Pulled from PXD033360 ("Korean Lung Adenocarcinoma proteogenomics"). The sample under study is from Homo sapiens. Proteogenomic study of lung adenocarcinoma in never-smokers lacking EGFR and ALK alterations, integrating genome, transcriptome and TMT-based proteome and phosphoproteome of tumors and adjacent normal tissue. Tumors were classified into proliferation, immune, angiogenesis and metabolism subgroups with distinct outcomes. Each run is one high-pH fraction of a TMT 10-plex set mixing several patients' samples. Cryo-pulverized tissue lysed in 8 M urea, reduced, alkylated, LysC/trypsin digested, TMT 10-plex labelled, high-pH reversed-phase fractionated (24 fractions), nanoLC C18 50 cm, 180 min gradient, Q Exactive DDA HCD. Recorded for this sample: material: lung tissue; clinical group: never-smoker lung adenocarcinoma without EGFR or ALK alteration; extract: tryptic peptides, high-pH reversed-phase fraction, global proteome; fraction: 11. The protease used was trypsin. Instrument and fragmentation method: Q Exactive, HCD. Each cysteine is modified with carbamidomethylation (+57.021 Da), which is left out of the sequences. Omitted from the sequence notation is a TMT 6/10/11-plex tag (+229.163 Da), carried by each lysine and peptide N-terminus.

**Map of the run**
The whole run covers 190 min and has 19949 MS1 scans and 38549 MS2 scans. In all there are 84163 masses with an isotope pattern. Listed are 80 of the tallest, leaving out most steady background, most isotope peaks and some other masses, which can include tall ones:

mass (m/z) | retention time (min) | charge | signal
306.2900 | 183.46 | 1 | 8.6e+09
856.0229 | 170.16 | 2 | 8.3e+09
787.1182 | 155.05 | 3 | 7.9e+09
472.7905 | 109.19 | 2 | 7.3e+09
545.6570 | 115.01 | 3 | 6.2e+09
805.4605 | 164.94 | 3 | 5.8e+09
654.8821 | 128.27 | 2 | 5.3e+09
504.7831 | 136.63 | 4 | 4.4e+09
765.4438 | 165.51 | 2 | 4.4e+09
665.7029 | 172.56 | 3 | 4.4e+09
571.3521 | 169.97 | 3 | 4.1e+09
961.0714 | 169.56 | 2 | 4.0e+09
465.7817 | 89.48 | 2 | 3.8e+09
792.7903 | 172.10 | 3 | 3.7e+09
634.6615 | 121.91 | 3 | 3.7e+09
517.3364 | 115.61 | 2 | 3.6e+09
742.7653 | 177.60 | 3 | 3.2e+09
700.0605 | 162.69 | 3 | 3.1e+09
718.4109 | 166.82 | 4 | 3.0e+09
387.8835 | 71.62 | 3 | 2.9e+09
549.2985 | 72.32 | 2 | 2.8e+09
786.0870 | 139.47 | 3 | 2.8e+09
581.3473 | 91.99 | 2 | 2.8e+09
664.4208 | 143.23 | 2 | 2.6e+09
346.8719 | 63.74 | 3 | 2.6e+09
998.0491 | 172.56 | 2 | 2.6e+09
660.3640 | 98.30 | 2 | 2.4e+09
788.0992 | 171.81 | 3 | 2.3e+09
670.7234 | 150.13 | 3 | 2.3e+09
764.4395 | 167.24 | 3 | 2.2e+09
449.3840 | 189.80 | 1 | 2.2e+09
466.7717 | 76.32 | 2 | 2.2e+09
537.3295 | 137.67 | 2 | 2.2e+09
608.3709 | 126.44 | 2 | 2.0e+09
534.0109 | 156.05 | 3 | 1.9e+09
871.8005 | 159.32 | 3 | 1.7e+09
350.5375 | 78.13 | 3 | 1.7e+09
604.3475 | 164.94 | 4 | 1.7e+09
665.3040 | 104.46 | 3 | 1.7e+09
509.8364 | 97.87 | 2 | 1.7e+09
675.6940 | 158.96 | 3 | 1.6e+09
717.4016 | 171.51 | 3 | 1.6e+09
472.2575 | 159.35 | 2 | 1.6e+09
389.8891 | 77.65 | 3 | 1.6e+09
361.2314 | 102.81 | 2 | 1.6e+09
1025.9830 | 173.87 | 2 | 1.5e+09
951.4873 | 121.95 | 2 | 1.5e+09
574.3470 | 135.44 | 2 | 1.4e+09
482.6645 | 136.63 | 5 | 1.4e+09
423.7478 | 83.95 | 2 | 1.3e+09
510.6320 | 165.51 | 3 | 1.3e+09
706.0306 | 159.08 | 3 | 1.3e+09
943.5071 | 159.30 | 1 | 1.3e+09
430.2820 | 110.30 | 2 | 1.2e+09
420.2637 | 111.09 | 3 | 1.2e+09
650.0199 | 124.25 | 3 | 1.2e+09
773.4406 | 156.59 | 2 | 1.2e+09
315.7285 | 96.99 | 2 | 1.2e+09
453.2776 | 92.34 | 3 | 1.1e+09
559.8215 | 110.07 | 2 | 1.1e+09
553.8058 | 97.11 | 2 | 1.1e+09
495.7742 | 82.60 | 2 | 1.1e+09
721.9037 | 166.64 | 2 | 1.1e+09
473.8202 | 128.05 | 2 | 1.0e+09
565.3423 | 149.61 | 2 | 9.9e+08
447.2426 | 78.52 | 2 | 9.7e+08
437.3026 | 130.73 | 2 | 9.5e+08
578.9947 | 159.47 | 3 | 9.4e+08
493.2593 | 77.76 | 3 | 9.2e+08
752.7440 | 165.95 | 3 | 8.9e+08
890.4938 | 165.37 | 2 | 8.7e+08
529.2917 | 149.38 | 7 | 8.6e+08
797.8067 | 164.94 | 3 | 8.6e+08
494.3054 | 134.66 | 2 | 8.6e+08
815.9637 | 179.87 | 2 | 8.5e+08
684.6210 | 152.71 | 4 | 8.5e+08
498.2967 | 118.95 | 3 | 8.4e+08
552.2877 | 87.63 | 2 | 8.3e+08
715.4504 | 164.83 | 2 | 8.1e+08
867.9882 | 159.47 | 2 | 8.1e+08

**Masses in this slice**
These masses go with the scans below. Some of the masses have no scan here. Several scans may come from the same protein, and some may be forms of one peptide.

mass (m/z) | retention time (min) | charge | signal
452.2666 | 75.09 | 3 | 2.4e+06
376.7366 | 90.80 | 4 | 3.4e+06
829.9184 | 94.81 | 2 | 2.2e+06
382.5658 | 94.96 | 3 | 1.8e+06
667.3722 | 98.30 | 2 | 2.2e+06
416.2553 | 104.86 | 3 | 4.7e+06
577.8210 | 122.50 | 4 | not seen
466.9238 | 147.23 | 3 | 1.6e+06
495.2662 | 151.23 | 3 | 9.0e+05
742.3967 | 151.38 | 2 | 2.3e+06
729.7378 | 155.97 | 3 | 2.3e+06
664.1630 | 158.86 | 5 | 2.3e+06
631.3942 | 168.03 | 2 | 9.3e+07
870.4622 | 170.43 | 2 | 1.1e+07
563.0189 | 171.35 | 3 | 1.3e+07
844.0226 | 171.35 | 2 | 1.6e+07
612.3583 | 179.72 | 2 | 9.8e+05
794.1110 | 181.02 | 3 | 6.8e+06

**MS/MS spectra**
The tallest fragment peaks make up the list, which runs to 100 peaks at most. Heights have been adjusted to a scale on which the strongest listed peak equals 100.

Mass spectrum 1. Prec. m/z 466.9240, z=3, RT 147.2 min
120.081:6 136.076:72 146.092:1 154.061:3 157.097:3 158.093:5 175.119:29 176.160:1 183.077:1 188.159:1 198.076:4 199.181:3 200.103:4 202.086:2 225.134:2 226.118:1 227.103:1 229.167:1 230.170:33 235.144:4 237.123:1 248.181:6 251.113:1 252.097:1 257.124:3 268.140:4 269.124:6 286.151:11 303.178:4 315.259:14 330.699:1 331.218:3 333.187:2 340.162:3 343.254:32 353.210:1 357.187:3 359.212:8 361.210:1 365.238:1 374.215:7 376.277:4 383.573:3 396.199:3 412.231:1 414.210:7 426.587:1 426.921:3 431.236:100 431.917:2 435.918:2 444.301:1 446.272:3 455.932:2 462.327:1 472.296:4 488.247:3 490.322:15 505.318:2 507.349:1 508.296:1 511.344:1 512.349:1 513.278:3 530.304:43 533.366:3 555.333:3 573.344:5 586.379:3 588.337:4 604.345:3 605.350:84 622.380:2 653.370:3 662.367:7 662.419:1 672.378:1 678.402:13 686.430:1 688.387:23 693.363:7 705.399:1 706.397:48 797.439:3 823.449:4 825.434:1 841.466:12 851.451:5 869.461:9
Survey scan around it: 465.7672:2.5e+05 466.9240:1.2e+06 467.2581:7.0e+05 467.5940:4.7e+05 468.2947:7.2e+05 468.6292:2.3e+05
Rank 1: IFDTYVGAQR
Assignment confidence: confident
Next best: nothing close
From: ELMO domain-containing protein 2 (ELMOD2, Q8IZ81)
What each peak is: 431.236 y4, 605.350 b3, 136.076 imm Y, 706.397 b4, 530.304 y5, 230.170 tag ion, 343.254 b1, 175.119 y1, 688.387 b4-H2O, 490.322 b2, 315.259 a1, 678.402 a4, 841.466 a5, 286.151 y2-NH3, 869.461 b5, 414.210 y4-NH3, 693.363 y6, 374.215 y3, 120.081 imm F, 851.451 b5-H2O, 158.093 y1-NH3, 303.178 y2, 200.103 AQ internal, 257.124 GAQ internal, 157.097 VG internal, 513.278 y5-NH3, 357.187 y3-NH3, 462.327 a2

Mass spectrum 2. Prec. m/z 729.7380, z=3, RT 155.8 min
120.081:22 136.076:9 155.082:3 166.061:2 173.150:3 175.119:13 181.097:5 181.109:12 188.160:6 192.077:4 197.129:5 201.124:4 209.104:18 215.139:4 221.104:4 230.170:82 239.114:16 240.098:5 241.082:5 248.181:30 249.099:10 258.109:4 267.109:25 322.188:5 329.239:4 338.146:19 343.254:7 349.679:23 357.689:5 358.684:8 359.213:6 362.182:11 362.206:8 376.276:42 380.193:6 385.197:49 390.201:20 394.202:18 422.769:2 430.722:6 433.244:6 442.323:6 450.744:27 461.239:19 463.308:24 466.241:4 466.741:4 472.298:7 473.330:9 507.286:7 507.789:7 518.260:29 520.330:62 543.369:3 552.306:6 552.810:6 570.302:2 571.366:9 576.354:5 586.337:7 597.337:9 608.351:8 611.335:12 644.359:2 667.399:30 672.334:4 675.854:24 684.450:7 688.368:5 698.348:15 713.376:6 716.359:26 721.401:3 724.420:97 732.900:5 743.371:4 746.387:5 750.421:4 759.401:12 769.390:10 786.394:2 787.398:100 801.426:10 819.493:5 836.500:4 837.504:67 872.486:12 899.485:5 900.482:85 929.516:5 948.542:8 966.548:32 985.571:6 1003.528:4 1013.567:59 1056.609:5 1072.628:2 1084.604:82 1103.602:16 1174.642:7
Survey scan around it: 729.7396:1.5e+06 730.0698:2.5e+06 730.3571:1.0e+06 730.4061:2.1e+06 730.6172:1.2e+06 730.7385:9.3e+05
Rank 1: CAGPTALLAHEIGFGSK
Assignment confidence: confident
Next best: nothing close
From: Parkinson disease protein 7 (PARK7, Q99497)
What each peak is: 787.398 b6, 724.420 y5, 900.482 b7, 1084.604 b9, 230.170 tag ion, 837.504 y6, 520.330 y3, 1013.567 b8, 376.276 y1, 966.548 y7, 667.399 y4, 518.260 b3, 716.359 b5, 267.109 HE internal, 463.308 y2, 675.854 b11²⁺, 120.081 imm F, 390.201 b1, 461.239 b2, 338.146 AHE internal, 209.104 AH internal, 239.114 HE-CO internal, 1103.602 y8, 698.348 b5-H2O, 759.401 a6, 611.335 b10²⁺, 181.109 AH-CO internal, 872.486 a7, 362.182 HEI-H2O internal, 249.099 HE-H2O internal, 769.390 b6-H2O, 948.542 y7-H2O, 362.206 a1, 1174.642 y9, 985.571 a8, 552.810 y8²⁺ iso1, 433.244 a2, 552.306 y8²⁺, 380.193 HEI internal, 688.368 a5, 1056.609 a9, 819.493 y6-H2O, 322.188 LAH internal, 155.082 GP internal

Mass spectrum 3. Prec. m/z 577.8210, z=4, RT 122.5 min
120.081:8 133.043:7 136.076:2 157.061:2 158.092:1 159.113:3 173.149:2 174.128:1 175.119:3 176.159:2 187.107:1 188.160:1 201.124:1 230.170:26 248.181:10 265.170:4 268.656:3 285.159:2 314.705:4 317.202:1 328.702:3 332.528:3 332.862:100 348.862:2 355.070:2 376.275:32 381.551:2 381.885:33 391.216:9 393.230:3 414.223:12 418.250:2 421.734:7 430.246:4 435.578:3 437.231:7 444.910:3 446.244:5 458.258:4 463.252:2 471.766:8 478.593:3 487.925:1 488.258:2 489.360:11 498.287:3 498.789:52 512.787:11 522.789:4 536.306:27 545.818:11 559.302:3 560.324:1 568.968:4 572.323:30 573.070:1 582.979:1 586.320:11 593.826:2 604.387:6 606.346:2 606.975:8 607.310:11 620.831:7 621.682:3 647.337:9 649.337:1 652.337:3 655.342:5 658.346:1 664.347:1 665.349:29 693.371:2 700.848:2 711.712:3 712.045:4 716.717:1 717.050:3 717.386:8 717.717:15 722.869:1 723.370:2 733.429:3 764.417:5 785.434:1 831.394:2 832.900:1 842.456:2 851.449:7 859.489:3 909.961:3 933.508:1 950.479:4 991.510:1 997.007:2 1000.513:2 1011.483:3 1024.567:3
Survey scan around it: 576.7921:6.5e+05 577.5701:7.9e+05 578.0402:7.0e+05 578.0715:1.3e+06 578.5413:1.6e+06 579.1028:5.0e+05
Rank 1: SEERDKEELEDLK with an M+1 precursor
Assignment confidence: fairly confident
Next best: nothing close
From: A-kinase anchor protein 9 (AKAP9, Q99996)
What each peak is: 376.275 y1, 230.170 tag ion, 607.310 b11³⁺ iso1, 489.360 y2, 606.975 b11³⁺, 604.387 y3, 446.244 b2, 444.910 b7³⁺, 909.961 b11²⁺, 733.429 y4, 593.826 b6-NH3²⁺, 418.250 a2, 488.258 b8³⁺ iso1, 723.370 b8-NH3²⁺ iso1, 317.202 b1, 658.346 b7-NH3²⁺, 487.925 b8³⁺, 722.869 b8-NH3²⁺, 573.070 precursor-H2O⁴⁺

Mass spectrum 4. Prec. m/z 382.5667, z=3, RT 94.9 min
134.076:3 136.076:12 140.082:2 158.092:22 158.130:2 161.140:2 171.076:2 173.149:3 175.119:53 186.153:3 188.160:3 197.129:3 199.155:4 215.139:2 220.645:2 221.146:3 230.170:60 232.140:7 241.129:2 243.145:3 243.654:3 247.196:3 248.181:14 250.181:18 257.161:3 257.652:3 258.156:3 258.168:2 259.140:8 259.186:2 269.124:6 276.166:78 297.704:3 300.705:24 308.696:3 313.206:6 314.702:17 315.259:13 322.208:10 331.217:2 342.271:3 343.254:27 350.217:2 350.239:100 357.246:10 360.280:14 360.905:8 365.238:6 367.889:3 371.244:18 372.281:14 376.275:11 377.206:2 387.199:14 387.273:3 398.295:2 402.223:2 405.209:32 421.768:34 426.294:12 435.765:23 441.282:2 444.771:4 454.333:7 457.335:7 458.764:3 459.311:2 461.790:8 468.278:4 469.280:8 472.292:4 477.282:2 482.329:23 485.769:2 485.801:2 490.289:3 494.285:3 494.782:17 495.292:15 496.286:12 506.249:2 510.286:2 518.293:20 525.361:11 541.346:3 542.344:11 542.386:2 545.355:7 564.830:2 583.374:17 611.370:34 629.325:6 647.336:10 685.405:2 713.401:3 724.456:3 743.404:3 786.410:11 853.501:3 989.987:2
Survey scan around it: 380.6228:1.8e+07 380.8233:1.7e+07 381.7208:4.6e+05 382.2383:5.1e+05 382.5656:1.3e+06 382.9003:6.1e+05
Rank 1: IRELETR
Assignment confidence: confident
Next best: nothing close
From: Unconventional myosin-XVIIIa (MYO18A, Q92614)
What each peak is: 276.166 y2, 230.170 tag ion, 175.119 y1, 611.370 b3-NH3, 405.209 y3, 343.254 b1, 482.329 b2-NH3, 435.765 b5²⁺, 158.092 y1-NH3, 518.293 y4, 371.244 b4²⁺, 250.181 b2²⁺, 314.702 b3²⁺, 387.199 y3-H2O, 315.259 a1, 786.410 y6-NH3, 647.336 y5, 259.140 y2-NH3, 629.325 y5-H2O, 258.156 y2-H2O, 724.456 b4-NH3, 853.501 b5-NH3, 477.282 b6-H2O²⁺, 402.223 y6²⁺

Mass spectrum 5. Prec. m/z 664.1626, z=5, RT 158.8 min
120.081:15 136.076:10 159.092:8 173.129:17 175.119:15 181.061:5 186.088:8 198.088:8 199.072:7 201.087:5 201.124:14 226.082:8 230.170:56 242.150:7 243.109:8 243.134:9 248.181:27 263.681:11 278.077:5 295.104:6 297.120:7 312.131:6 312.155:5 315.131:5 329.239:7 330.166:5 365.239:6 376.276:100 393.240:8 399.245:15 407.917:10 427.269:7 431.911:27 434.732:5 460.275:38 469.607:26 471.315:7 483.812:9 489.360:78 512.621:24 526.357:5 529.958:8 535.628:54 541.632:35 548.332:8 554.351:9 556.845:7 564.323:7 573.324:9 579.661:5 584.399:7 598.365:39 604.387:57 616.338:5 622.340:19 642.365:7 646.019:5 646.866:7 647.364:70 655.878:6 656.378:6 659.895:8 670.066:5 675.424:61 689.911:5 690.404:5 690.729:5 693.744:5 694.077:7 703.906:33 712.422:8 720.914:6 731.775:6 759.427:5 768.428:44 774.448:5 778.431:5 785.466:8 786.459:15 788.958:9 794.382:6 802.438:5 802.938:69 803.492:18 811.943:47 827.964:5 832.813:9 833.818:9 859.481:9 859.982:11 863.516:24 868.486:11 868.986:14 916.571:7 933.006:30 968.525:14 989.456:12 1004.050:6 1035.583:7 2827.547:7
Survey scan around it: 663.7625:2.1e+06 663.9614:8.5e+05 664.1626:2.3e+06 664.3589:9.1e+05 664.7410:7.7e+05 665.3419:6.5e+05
Rank 1: KHELEM[Oxidation]DLESLEAANQSLQADLK with an M+1 precursor
Assignment confidence: fairly confident
Next best: nothing close
From: Unconventional myosin-XVIIIa (MYO18A, Q92614)
What each peak is: 376.276 y1, 489.360 y2, 675.424 y4, 604.387 y3, 230.170 tag ion, 786.459 y5-NH3, 483.812 b4²⁺, 548.332 b5²⁺, 393.240 y5-H2O²⁺, 785.466 y5-H2O, 427.269 b3²⁺, 916.571 y6, 330.166 LES internal, 312.155 LES-H2O internal, 315.131 QAD internal

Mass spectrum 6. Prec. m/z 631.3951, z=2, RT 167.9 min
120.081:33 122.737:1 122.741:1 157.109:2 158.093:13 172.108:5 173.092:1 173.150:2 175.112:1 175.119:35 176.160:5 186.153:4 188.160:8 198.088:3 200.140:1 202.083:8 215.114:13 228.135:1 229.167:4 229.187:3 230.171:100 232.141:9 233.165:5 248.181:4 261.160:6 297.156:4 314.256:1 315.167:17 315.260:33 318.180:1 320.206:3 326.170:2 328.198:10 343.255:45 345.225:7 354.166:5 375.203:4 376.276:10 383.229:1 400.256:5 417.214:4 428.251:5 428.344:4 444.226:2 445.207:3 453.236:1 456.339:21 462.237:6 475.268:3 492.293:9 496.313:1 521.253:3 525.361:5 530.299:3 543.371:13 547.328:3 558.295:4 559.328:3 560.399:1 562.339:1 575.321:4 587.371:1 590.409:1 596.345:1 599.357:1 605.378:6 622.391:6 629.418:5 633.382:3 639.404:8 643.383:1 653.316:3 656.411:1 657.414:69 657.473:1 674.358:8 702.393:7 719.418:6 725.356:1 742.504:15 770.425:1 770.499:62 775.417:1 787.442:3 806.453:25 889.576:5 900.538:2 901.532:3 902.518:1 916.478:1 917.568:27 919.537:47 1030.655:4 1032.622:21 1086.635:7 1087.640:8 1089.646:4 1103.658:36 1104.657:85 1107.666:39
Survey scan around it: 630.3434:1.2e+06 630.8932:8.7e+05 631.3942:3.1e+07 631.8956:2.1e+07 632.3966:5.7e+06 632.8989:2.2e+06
Rank 1: IISNLFLGR
Assignment confidence: confident
Next best: nothing close
From: Unconventional myosin-XVIIIa (MYO18A, Q92614)
What each peak is: 230.171 tag ion, 657.414 b4, 770.499 b5, 919.537 y8, 343.255 b1, 175.119 y1, 120.081 imm F, 315.260 a1, 917.568 b6, 806.453 y7, 456.339 b2, 315.167 ISN internal, 742.504 a5, 215.114 y2-NH3, 158.093 y1-NH3, 543.371 b3, 328.198 y3-NH3, 232.141 y2, 492.293 y4, 202.083 SN internal, 639.404 b4-H2O, 702.393 y6-NH3, 345.225 y3, 719.418 y6, 605.378 y5, 261.160 LF internal, 622.391 precursor-H2O²⁺, 462.237 SNLF internal, 889.576 a6, 233.165 LF-CO internal, 428.251 ISNL internal, 629.418 a4, 525.361 b3-H2O, 1030.655 b7, 297.156 ISN-H2O internal, 428.344 a2, 375.203 NLF internal, 475.268 y4-NH3, 901.532 y8-H2O, 157.109 y1-H2O, 900.538 b6-NH3, 200.140 NL-CO internal, 902.518 y8-NH3, 228.135 NL internal, 318.180 FLG internal

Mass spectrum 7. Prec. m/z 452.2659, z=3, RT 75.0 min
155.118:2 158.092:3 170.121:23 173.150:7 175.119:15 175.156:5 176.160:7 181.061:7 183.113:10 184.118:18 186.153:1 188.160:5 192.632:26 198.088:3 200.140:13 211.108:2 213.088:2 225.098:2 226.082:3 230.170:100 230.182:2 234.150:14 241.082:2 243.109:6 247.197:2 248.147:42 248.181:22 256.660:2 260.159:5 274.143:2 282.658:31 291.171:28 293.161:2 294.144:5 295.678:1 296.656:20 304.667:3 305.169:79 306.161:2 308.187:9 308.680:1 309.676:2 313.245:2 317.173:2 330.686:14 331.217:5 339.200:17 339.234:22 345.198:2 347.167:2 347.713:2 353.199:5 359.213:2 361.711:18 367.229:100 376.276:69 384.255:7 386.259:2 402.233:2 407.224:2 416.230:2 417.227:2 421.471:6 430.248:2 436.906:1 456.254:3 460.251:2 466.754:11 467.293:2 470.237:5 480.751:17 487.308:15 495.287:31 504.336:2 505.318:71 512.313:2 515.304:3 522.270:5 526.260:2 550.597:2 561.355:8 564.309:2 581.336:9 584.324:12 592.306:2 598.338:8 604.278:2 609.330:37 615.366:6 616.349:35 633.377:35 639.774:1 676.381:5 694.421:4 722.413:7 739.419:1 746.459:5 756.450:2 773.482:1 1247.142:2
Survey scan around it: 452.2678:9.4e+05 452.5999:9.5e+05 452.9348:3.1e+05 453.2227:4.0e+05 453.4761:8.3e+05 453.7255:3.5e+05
Rank 1: HQNLQEK
Assignment confidence: confident
Next best: nothing close
From: Vesicle transport protein USE1 (USE1, Q9NZ43)
What each peak is: 367.229 b1, 230.170 tag ion, 305.169 b3²⁺, 505.318 y2, 376.276 y1, 248.147 b2²⁺, 609.330 b3, 616.349 y3-NH3, 633.377 y3, 495.287 b2, 339.234 a1, 296.656 b3-NH3²⁺, 184.118 b1²⁺, 361.711 b4²⁺, 487.308 y2-H2O, 581.336 a3, 308.187 y3-H2O²⁺, 722.413 b4, 243.109 QN internal, 615.366 y3-H2O, 353.199 b4-NH3²⁺, 746.459 y4, 694.421 a4, 592.306 b3-NH3, 417.227 b5-NH3²⁺, 467.293 a2, 308.680 y3-NH3²⁺

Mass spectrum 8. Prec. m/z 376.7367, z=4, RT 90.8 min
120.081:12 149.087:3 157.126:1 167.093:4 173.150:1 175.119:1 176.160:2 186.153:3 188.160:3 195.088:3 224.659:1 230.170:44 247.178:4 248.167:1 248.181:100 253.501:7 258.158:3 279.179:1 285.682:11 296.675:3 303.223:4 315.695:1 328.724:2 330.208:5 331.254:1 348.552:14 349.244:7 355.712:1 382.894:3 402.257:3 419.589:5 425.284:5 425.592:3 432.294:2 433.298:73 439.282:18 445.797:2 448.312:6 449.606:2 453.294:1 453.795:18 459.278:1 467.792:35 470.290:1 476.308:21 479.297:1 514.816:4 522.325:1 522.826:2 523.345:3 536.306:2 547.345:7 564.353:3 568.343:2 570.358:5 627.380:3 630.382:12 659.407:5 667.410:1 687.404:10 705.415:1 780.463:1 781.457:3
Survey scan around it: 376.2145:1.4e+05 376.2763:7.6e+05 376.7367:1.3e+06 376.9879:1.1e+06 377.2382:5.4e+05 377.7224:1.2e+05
Rank 1: unidentified

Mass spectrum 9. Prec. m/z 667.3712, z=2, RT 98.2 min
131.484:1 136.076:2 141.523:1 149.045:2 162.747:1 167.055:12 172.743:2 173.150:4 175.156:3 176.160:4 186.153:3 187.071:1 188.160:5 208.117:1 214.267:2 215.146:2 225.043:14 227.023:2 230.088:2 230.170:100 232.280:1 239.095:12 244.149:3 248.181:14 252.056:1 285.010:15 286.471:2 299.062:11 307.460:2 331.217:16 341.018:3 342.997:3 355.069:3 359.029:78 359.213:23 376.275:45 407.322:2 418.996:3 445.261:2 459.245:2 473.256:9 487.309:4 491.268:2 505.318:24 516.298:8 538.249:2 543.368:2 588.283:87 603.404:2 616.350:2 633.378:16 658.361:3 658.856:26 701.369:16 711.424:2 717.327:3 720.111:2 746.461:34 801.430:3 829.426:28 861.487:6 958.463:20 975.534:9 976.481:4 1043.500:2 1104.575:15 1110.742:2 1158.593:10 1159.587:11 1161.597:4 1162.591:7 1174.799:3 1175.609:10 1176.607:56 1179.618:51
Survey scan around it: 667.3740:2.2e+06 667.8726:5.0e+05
Rank 1: ENDLQEK
Assignment confidence: confident
Next best: nothing close
From: A-kinase anchor protein 9 (AKAP9, Q99996)
What each peak is: 230.170 tag ion, 588.283 b3, 376.275 y1, 746.461 y4, 829.426 b5, 658.856 precursor-NH3²⁺, 505.318 y2, 359.213 b1, 958.463 b6, 331.217 a1, 701.369 b4, 633.378 y3, 473.256 b2, 975.534 y6, 861.487 y5, 487.309 y2-H2O, 658.361 precursor-H2O²⁺, 801.430 a5, 616.350 y3-NH3, 445.261 a2

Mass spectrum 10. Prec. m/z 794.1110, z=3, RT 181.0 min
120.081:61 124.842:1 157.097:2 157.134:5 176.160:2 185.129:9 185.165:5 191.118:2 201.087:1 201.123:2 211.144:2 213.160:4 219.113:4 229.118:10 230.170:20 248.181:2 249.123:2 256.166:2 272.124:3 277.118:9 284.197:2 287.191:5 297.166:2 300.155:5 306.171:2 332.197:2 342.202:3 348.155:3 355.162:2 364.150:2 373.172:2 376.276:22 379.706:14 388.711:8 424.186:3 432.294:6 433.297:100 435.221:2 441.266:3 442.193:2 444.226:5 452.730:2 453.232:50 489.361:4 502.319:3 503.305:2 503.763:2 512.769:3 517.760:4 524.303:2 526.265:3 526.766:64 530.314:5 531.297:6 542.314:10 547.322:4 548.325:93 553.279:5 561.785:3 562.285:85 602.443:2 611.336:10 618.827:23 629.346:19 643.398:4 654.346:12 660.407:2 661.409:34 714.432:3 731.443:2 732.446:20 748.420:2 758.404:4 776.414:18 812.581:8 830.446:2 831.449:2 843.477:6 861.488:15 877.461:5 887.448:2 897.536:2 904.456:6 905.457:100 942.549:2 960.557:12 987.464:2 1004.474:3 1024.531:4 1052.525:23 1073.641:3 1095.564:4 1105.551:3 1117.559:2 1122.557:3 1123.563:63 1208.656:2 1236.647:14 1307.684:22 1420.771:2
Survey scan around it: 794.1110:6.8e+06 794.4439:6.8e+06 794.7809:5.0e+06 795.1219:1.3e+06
Rank 1: GPGTSFEFALAIVEALN[Deamidated]GK
Assignment confidence: confident
Next best: nothing close
From: Parkinson disease protein 7 (PARK7, Q99497)
What each peak is: 905.457 b7, 433.297 y2, 548.325 y3, 1123.563 b9, 120.081 imm F, 661.409 y4, 1052.525 b8, 376.276 y1, 1307.684 b11, 732.446 y5, 230.170 tag ion, 629.346 b5, 776.414 b6, 861.488 y6, 1236.647 b10, 960.557 y7, 611.336 b5-H2O, 542.314 b4, 229.118 VE internal, 185.129 AL internal, 277.118 FE internal, 843.477 y6-H2O, 531.297 y3-NH3, 157.134 AL-CO internal, 185.165 IV-CO internal, 530.314 y3-H2O, 300.155 VEA internal, 287.191 b1, 877.461 a7, 1095.564 a9, 213.160 IV internal, 219.113 FA internal, 758.404 b6-H2O, 643.398 y4-H2O, 1024.531 a8, 1073.641 y8, 1105.551 b9-H2O, 441.266 b3, 424.186 FEF internal, 348.155 EFA internal, 342.202 IVE internal, 256.166 ALA internal, 201.123 VE-CO internal, 942.549 y7-H2O, 524.303 b4-H2O, 1420.771 b12, 191.118 FA-CO internal, 1208.656 a10, 249.123 FE-CO internal, 887.448 b7-H2O, 748.420 a6, 284.197 AIV internal, 332.197 FAL internal, 364.150 SFE internal, 201.087 EA internal

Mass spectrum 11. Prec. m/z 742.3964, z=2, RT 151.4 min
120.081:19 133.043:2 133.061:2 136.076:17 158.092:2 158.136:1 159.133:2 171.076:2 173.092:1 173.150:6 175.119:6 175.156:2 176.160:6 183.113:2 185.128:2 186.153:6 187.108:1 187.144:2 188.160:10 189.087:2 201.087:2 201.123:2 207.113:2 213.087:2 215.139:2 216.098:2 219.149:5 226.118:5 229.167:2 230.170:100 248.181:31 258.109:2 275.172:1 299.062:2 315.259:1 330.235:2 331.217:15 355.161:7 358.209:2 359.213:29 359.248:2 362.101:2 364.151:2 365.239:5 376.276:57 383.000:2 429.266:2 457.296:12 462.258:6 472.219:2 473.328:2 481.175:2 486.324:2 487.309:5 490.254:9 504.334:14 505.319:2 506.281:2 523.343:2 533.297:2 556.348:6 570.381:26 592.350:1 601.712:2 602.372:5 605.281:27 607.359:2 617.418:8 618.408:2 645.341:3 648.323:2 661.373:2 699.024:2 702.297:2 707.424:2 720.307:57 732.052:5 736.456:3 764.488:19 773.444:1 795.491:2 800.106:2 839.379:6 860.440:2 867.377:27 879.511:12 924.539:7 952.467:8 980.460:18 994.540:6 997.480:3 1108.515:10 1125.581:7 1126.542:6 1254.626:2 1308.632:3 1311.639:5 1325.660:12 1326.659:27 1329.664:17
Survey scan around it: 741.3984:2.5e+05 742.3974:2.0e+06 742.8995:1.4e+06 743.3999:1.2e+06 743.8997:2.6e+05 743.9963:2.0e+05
Rank 1: EMDDFLQK
Assignment confidence: confident
Next best: nothing close
From: Phosphomannomutase 2 (PMM2, O15305)
What each peak is: 230.170 tag ion, 376.276 y1, 720.307 b4, 359.213 b1, 605.281 b3, 867.377 b5, 764.488 y4, 120.081 imm F, 980.460 b6, 331.217 a1, 504.334 y2, 879.511 y5, 1108.515 b7, 490.254 b2, 952.467 a6, 617.418 y3, 1125.581 y7, 994.540 y6, 839.379 a5, 462.258 a2, 487.309 y2-NH3, 486.324 y2-H2O, 702.297 b4-H2O, 362.101 MDD internal, 359.248 y1-NH3

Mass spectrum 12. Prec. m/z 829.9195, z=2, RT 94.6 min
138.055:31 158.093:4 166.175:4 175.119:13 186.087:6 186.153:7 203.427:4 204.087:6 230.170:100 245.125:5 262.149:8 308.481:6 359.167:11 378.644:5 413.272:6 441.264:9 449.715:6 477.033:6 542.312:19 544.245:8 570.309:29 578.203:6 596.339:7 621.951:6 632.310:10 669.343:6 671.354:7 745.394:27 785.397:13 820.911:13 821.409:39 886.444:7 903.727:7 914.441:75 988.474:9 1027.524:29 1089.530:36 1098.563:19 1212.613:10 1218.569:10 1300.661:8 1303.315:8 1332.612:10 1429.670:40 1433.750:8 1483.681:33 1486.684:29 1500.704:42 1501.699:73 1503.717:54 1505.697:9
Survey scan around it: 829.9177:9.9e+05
Rank 1: PNETNEIANANSR
Assignment confidence: confident
Next best: nothing close
From: Large ribosomal subunit protein eL19 (RPL19, P84098)
What each peak is: 230.170 tag ion, 914.441 b6, 821.409 precursor-NH3²⁺, 1089.530 y10, 570.309 b3, 1027.524 b7, 745.394 y7, 1098.563 b8, 542.312 a3, 175.119 y1, 785.397 b5, 820.911 precursor-H2O²⁺, 359.167 y3-NH3, 1212.613 b9, 1332.612 y12, 1218.569 y11, 632.310 y6, 441.264 b2, 988.474 y9, 544.245 y5-NH3, 262.149 y2, 671.354 b4, 886.444 a6, 413.272 a2, 186.087 AN internal, 245.125 y2-NH3, 158.093 y1-NH3

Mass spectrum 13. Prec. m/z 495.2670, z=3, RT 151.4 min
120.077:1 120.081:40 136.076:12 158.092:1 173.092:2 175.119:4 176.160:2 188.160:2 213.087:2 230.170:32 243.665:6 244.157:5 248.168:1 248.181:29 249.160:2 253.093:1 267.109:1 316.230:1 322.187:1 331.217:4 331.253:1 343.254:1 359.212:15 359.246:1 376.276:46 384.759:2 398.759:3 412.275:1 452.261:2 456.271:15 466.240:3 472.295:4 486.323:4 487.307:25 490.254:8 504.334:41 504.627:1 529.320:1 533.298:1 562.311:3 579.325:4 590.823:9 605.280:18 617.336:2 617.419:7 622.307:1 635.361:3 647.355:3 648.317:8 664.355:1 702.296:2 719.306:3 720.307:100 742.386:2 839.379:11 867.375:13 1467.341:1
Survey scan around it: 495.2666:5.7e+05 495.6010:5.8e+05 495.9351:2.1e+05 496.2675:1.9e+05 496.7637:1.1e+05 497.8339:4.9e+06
Same neutral mass as scan 11, at another charge and at about the same time. The peaks in common include that scan's b1, b2, b3, b4, b5, y1, y2 and y3.
Rank 1: EMDDFLQK
Assignment confidence: confident
Next best: nothing close
From: Phosphomannomutase 2 (PMM2, O15305)
What each peak is: 720.307 b4, 376.276 y1, 504.334 y2, 120.081 imm F, 230.170 tag ion, 487.307 y2-NH3, 605.280 b3, 359.212 b1, 867.375 b5, 839.379 a5, 490.254 b2, 617.419 y3, 244.157 y2-NH3²⁺, 331.217 a1, 486.323 y2-H2O, 702.296 b4-H2O, 359.246 y1-NH3

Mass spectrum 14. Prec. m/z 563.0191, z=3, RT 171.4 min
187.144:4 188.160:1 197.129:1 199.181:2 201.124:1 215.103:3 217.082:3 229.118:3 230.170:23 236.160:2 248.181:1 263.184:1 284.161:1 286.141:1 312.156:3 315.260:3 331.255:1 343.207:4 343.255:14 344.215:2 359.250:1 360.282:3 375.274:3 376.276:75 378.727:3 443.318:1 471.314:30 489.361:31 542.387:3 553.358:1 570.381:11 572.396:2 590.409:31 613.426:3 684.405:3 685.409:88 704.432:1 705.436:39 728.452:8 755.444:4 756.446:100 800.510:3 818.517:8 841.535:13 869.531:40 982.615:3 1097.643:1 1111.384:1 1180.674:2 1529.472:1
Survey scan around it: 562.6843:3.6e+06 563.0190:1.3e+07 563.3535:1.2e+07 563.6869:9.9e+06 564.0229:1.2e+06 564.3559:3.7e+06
Rank 1: LQVDALIDTIK
Assignment confidence: confident
Next best: nothing close
From: Unconventional myosin-XVIIIa (MYO18A, Q92614)
What each peak is: 756.446 b5, 685.409 b4, 376.276 y1, 869.531 b6, 705.436 y4, 590.409 y3, 489.361 y2, 471.314 b2, 230.170 tag ion, 343.255 b1, 841.535 a6, 570.381 b3, 728.452 a5, 818.517 y5, 229.118 ID internal, 215.103 VD internal, 315.260 a1, 542.387 a3, 800.510 y5-H2O, 217.082 DT internal, 982.615 b7, 344.215 y4-H2O²⁺, 1180.674 b9-H2O, 572.396 y3-H2O, 553.358 b3-NH3, 359.250 y1-NH3, 201.124 ID-CO internal, 1097.643 b8, 286.141 VDA internal, 443.318 a2

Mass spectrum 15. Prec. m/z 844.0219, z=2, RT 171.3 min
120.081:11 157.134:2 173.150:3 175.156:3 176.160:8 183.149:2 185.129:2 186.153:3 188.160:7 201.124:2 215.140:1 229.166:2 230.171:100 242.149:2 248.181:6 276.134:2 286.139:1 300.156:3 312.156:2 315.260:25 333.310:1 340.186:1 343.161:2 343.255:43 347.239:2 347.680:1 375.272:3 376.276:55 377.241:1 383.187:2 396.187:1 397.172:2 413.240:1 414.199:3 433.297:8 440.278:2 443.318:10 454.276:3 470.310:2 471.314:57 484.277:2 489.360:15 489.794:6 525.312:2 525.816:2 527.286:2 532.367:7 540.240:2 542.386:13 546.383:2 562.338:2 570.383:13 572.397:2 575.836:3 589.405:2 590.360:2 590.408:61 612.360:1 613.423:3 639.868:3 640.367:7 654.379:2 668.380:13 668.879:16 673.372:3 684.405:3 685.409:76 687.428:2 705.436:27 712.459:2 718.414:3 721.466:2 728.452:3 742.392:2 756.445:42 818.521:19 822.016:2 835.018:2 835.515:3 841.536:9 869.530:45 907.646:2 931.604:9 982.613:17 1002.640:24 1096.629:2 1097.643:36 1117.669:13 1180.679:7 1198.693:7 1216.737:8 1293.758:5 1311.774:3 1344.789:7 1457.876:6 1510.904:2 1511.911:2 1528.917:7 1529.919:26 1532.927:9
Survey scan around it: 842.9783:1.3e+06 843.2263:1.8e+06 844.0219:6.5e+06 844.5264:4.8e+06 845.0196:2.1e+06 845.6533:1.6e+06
The same neutral mass as scan 14, at another charge and at about the same time. Recurring here: that scan's b6, b7, b8, y1, y2, y3, y4 and y5.
Rank 1: LQVDALIDTIK
Assignment confidence: confident
Next best: nothing close
From: Unconventional myosin-XVIIIa (MYO18A, Q92614)
What each peak is: 230.171 tag ion, 685.409 b4, 590.408 y3, 471.314 b2, 376.276 y1, 869.530 b6, 343.255 b1, 756.445 b5, 1097.643 b8, 705.436 y4, 315.260 a1, 1002.640 y7, 818.521 y5, 982.613 b7, 489.360 y2, 542.386 a3, 570.383 b3, 668.380 b4-NH3, 1117.669 y8, 443.318 a2, 841.536 a6, 931.604 y6, 1216.737 y9, 1344.789 y10, 1198.693 b9, 1180.679 b9-H2O, 1293.758 b10-H2O, 728.452 a5, 835.515 precursor-NH3²⁺, 1311.774 b10, 300.156 DAL internal, 414.199 QVDA internal, 185.129 AL internal, 835.018 precursor-H2O²⁺, 687.428 y4-H2O, 157.134 AL-CO internal, 572.397 y3-H2O, 343.161 QVD internal, 286.139 VDA internal, 413.240 DALI internal, 215.140 TI internal

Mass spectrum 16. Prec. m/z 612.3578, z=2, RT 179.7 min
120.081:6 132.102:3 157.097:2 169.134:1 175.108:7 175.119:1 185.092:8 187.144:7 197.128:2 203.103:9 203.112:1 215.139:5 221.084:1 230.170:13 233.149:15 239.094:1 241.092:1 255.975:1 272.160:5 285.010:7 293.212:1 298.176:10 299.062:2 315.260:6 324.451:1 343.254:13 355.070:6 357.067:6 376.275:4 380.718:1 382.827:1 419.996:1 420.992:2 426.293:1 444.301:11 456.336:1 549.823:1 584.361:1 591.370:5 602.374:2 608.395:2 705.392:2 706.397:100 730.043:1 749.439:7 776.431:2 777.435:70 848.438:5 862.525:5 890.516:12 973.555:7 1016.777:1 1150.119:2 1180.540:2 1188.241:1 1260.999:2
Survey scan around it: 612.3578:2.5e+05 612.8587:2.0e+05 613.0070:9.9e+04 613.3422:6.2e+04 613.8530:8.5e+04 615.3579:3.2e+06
Rank 1: LTFDAITTI
Assignment confidence: tentative
Next best: LTFDAITTL (tentative)
The I/L forms fit the peaks equally well.
From: Interstitial collagenase (MMP1, P03956) (or a close relative)
What each peak is (best match): 706.397 b4, 777.435 b5, 233.149 y2, 230.170 tag ion, 343.254 b1, 890.516 b6, 444.301 b2, 203.103 TT internal, 185.092 TT-H2O internal, 973.555 b7-H2O, 749.439 a5, 175.108 TT-CO internal, 120.081 imm F, 315.260 a1, 591.370 b3, 862.525 a6, 215.139 y2-H2O, 132.102 y1, 426.293 b2-H2O

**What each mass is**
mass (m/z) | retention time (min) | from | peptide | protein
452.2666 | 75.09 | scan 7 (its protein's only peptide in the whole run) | HQNLQEK | USE1 (rests on one peptide)
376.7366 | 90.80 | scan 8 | unknown | -
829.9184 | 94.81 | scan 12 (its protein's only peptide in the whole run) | PNETNEIANANSR | RPL19 (rests on one peptide)
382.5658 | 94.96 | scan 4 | IRELETR | MYO18A
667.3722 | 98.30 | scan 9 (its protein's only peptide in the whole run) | ENDLQEK | AKAP9 (rests on one peptide)
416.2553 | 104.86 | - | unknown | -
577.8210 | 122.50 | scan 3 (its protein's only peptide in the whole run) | SEERDKEELEDLK with an M+1 precursor | AKAP9 (rests on one peptide)
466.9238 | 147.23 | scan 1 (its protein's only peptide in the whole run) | IFDTYVGAQR | ELMOD2 (rests on one peptide)
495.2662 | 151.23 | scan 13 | EMDDFLQK | PMM2
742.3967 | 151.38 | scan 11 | EMDDFLQK | PMM2
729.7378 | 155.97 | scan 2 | CAGPTALLAHEIGFGSK | PARK7
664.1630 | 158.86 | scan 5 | KHELEM[Oxidation]DLESLEAANQSLQADLK with an M+1 precursor | MYO18A
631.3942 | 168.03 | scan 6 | IISNLFLGR | MYO18A
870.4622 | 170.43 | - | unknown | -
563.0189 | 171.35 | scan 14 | LQVDALIDTIK | MYO18A
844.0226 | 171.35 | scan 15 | LQVDALIDTIK | MYO18A
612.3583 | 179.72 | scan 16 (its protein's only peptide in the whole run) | LTFDAITTI (I or L uncertain) | MMP1 (or a close relative) (rests on one peptide)
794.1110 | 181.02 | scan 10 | GPGTSFEFALAIVEALN[Deamidated]GK | PARK7

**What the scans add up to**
- Scans 2 and 10: 2 peptides of Parkinson disease protein 7 (PARK7, Q99497). These scans cover residues 106-122 and 157-175 of its 189 residues.
- Scans 3 and 9: 2 peptides of A-kinase anchor protein 9 (AKAP9, Q99996). These scans cover residues 763-769 and 3234-3246 of its 3907 residues.
- Scans 4, 5, 6, 14 and 15: 4 peptides of Unconventional myosin-XVIIIa (MYO18A, Q92614). These scans cover residues 969-977, 1027-1037, 1824-1830 and 1901-1923 of its 2054 residues.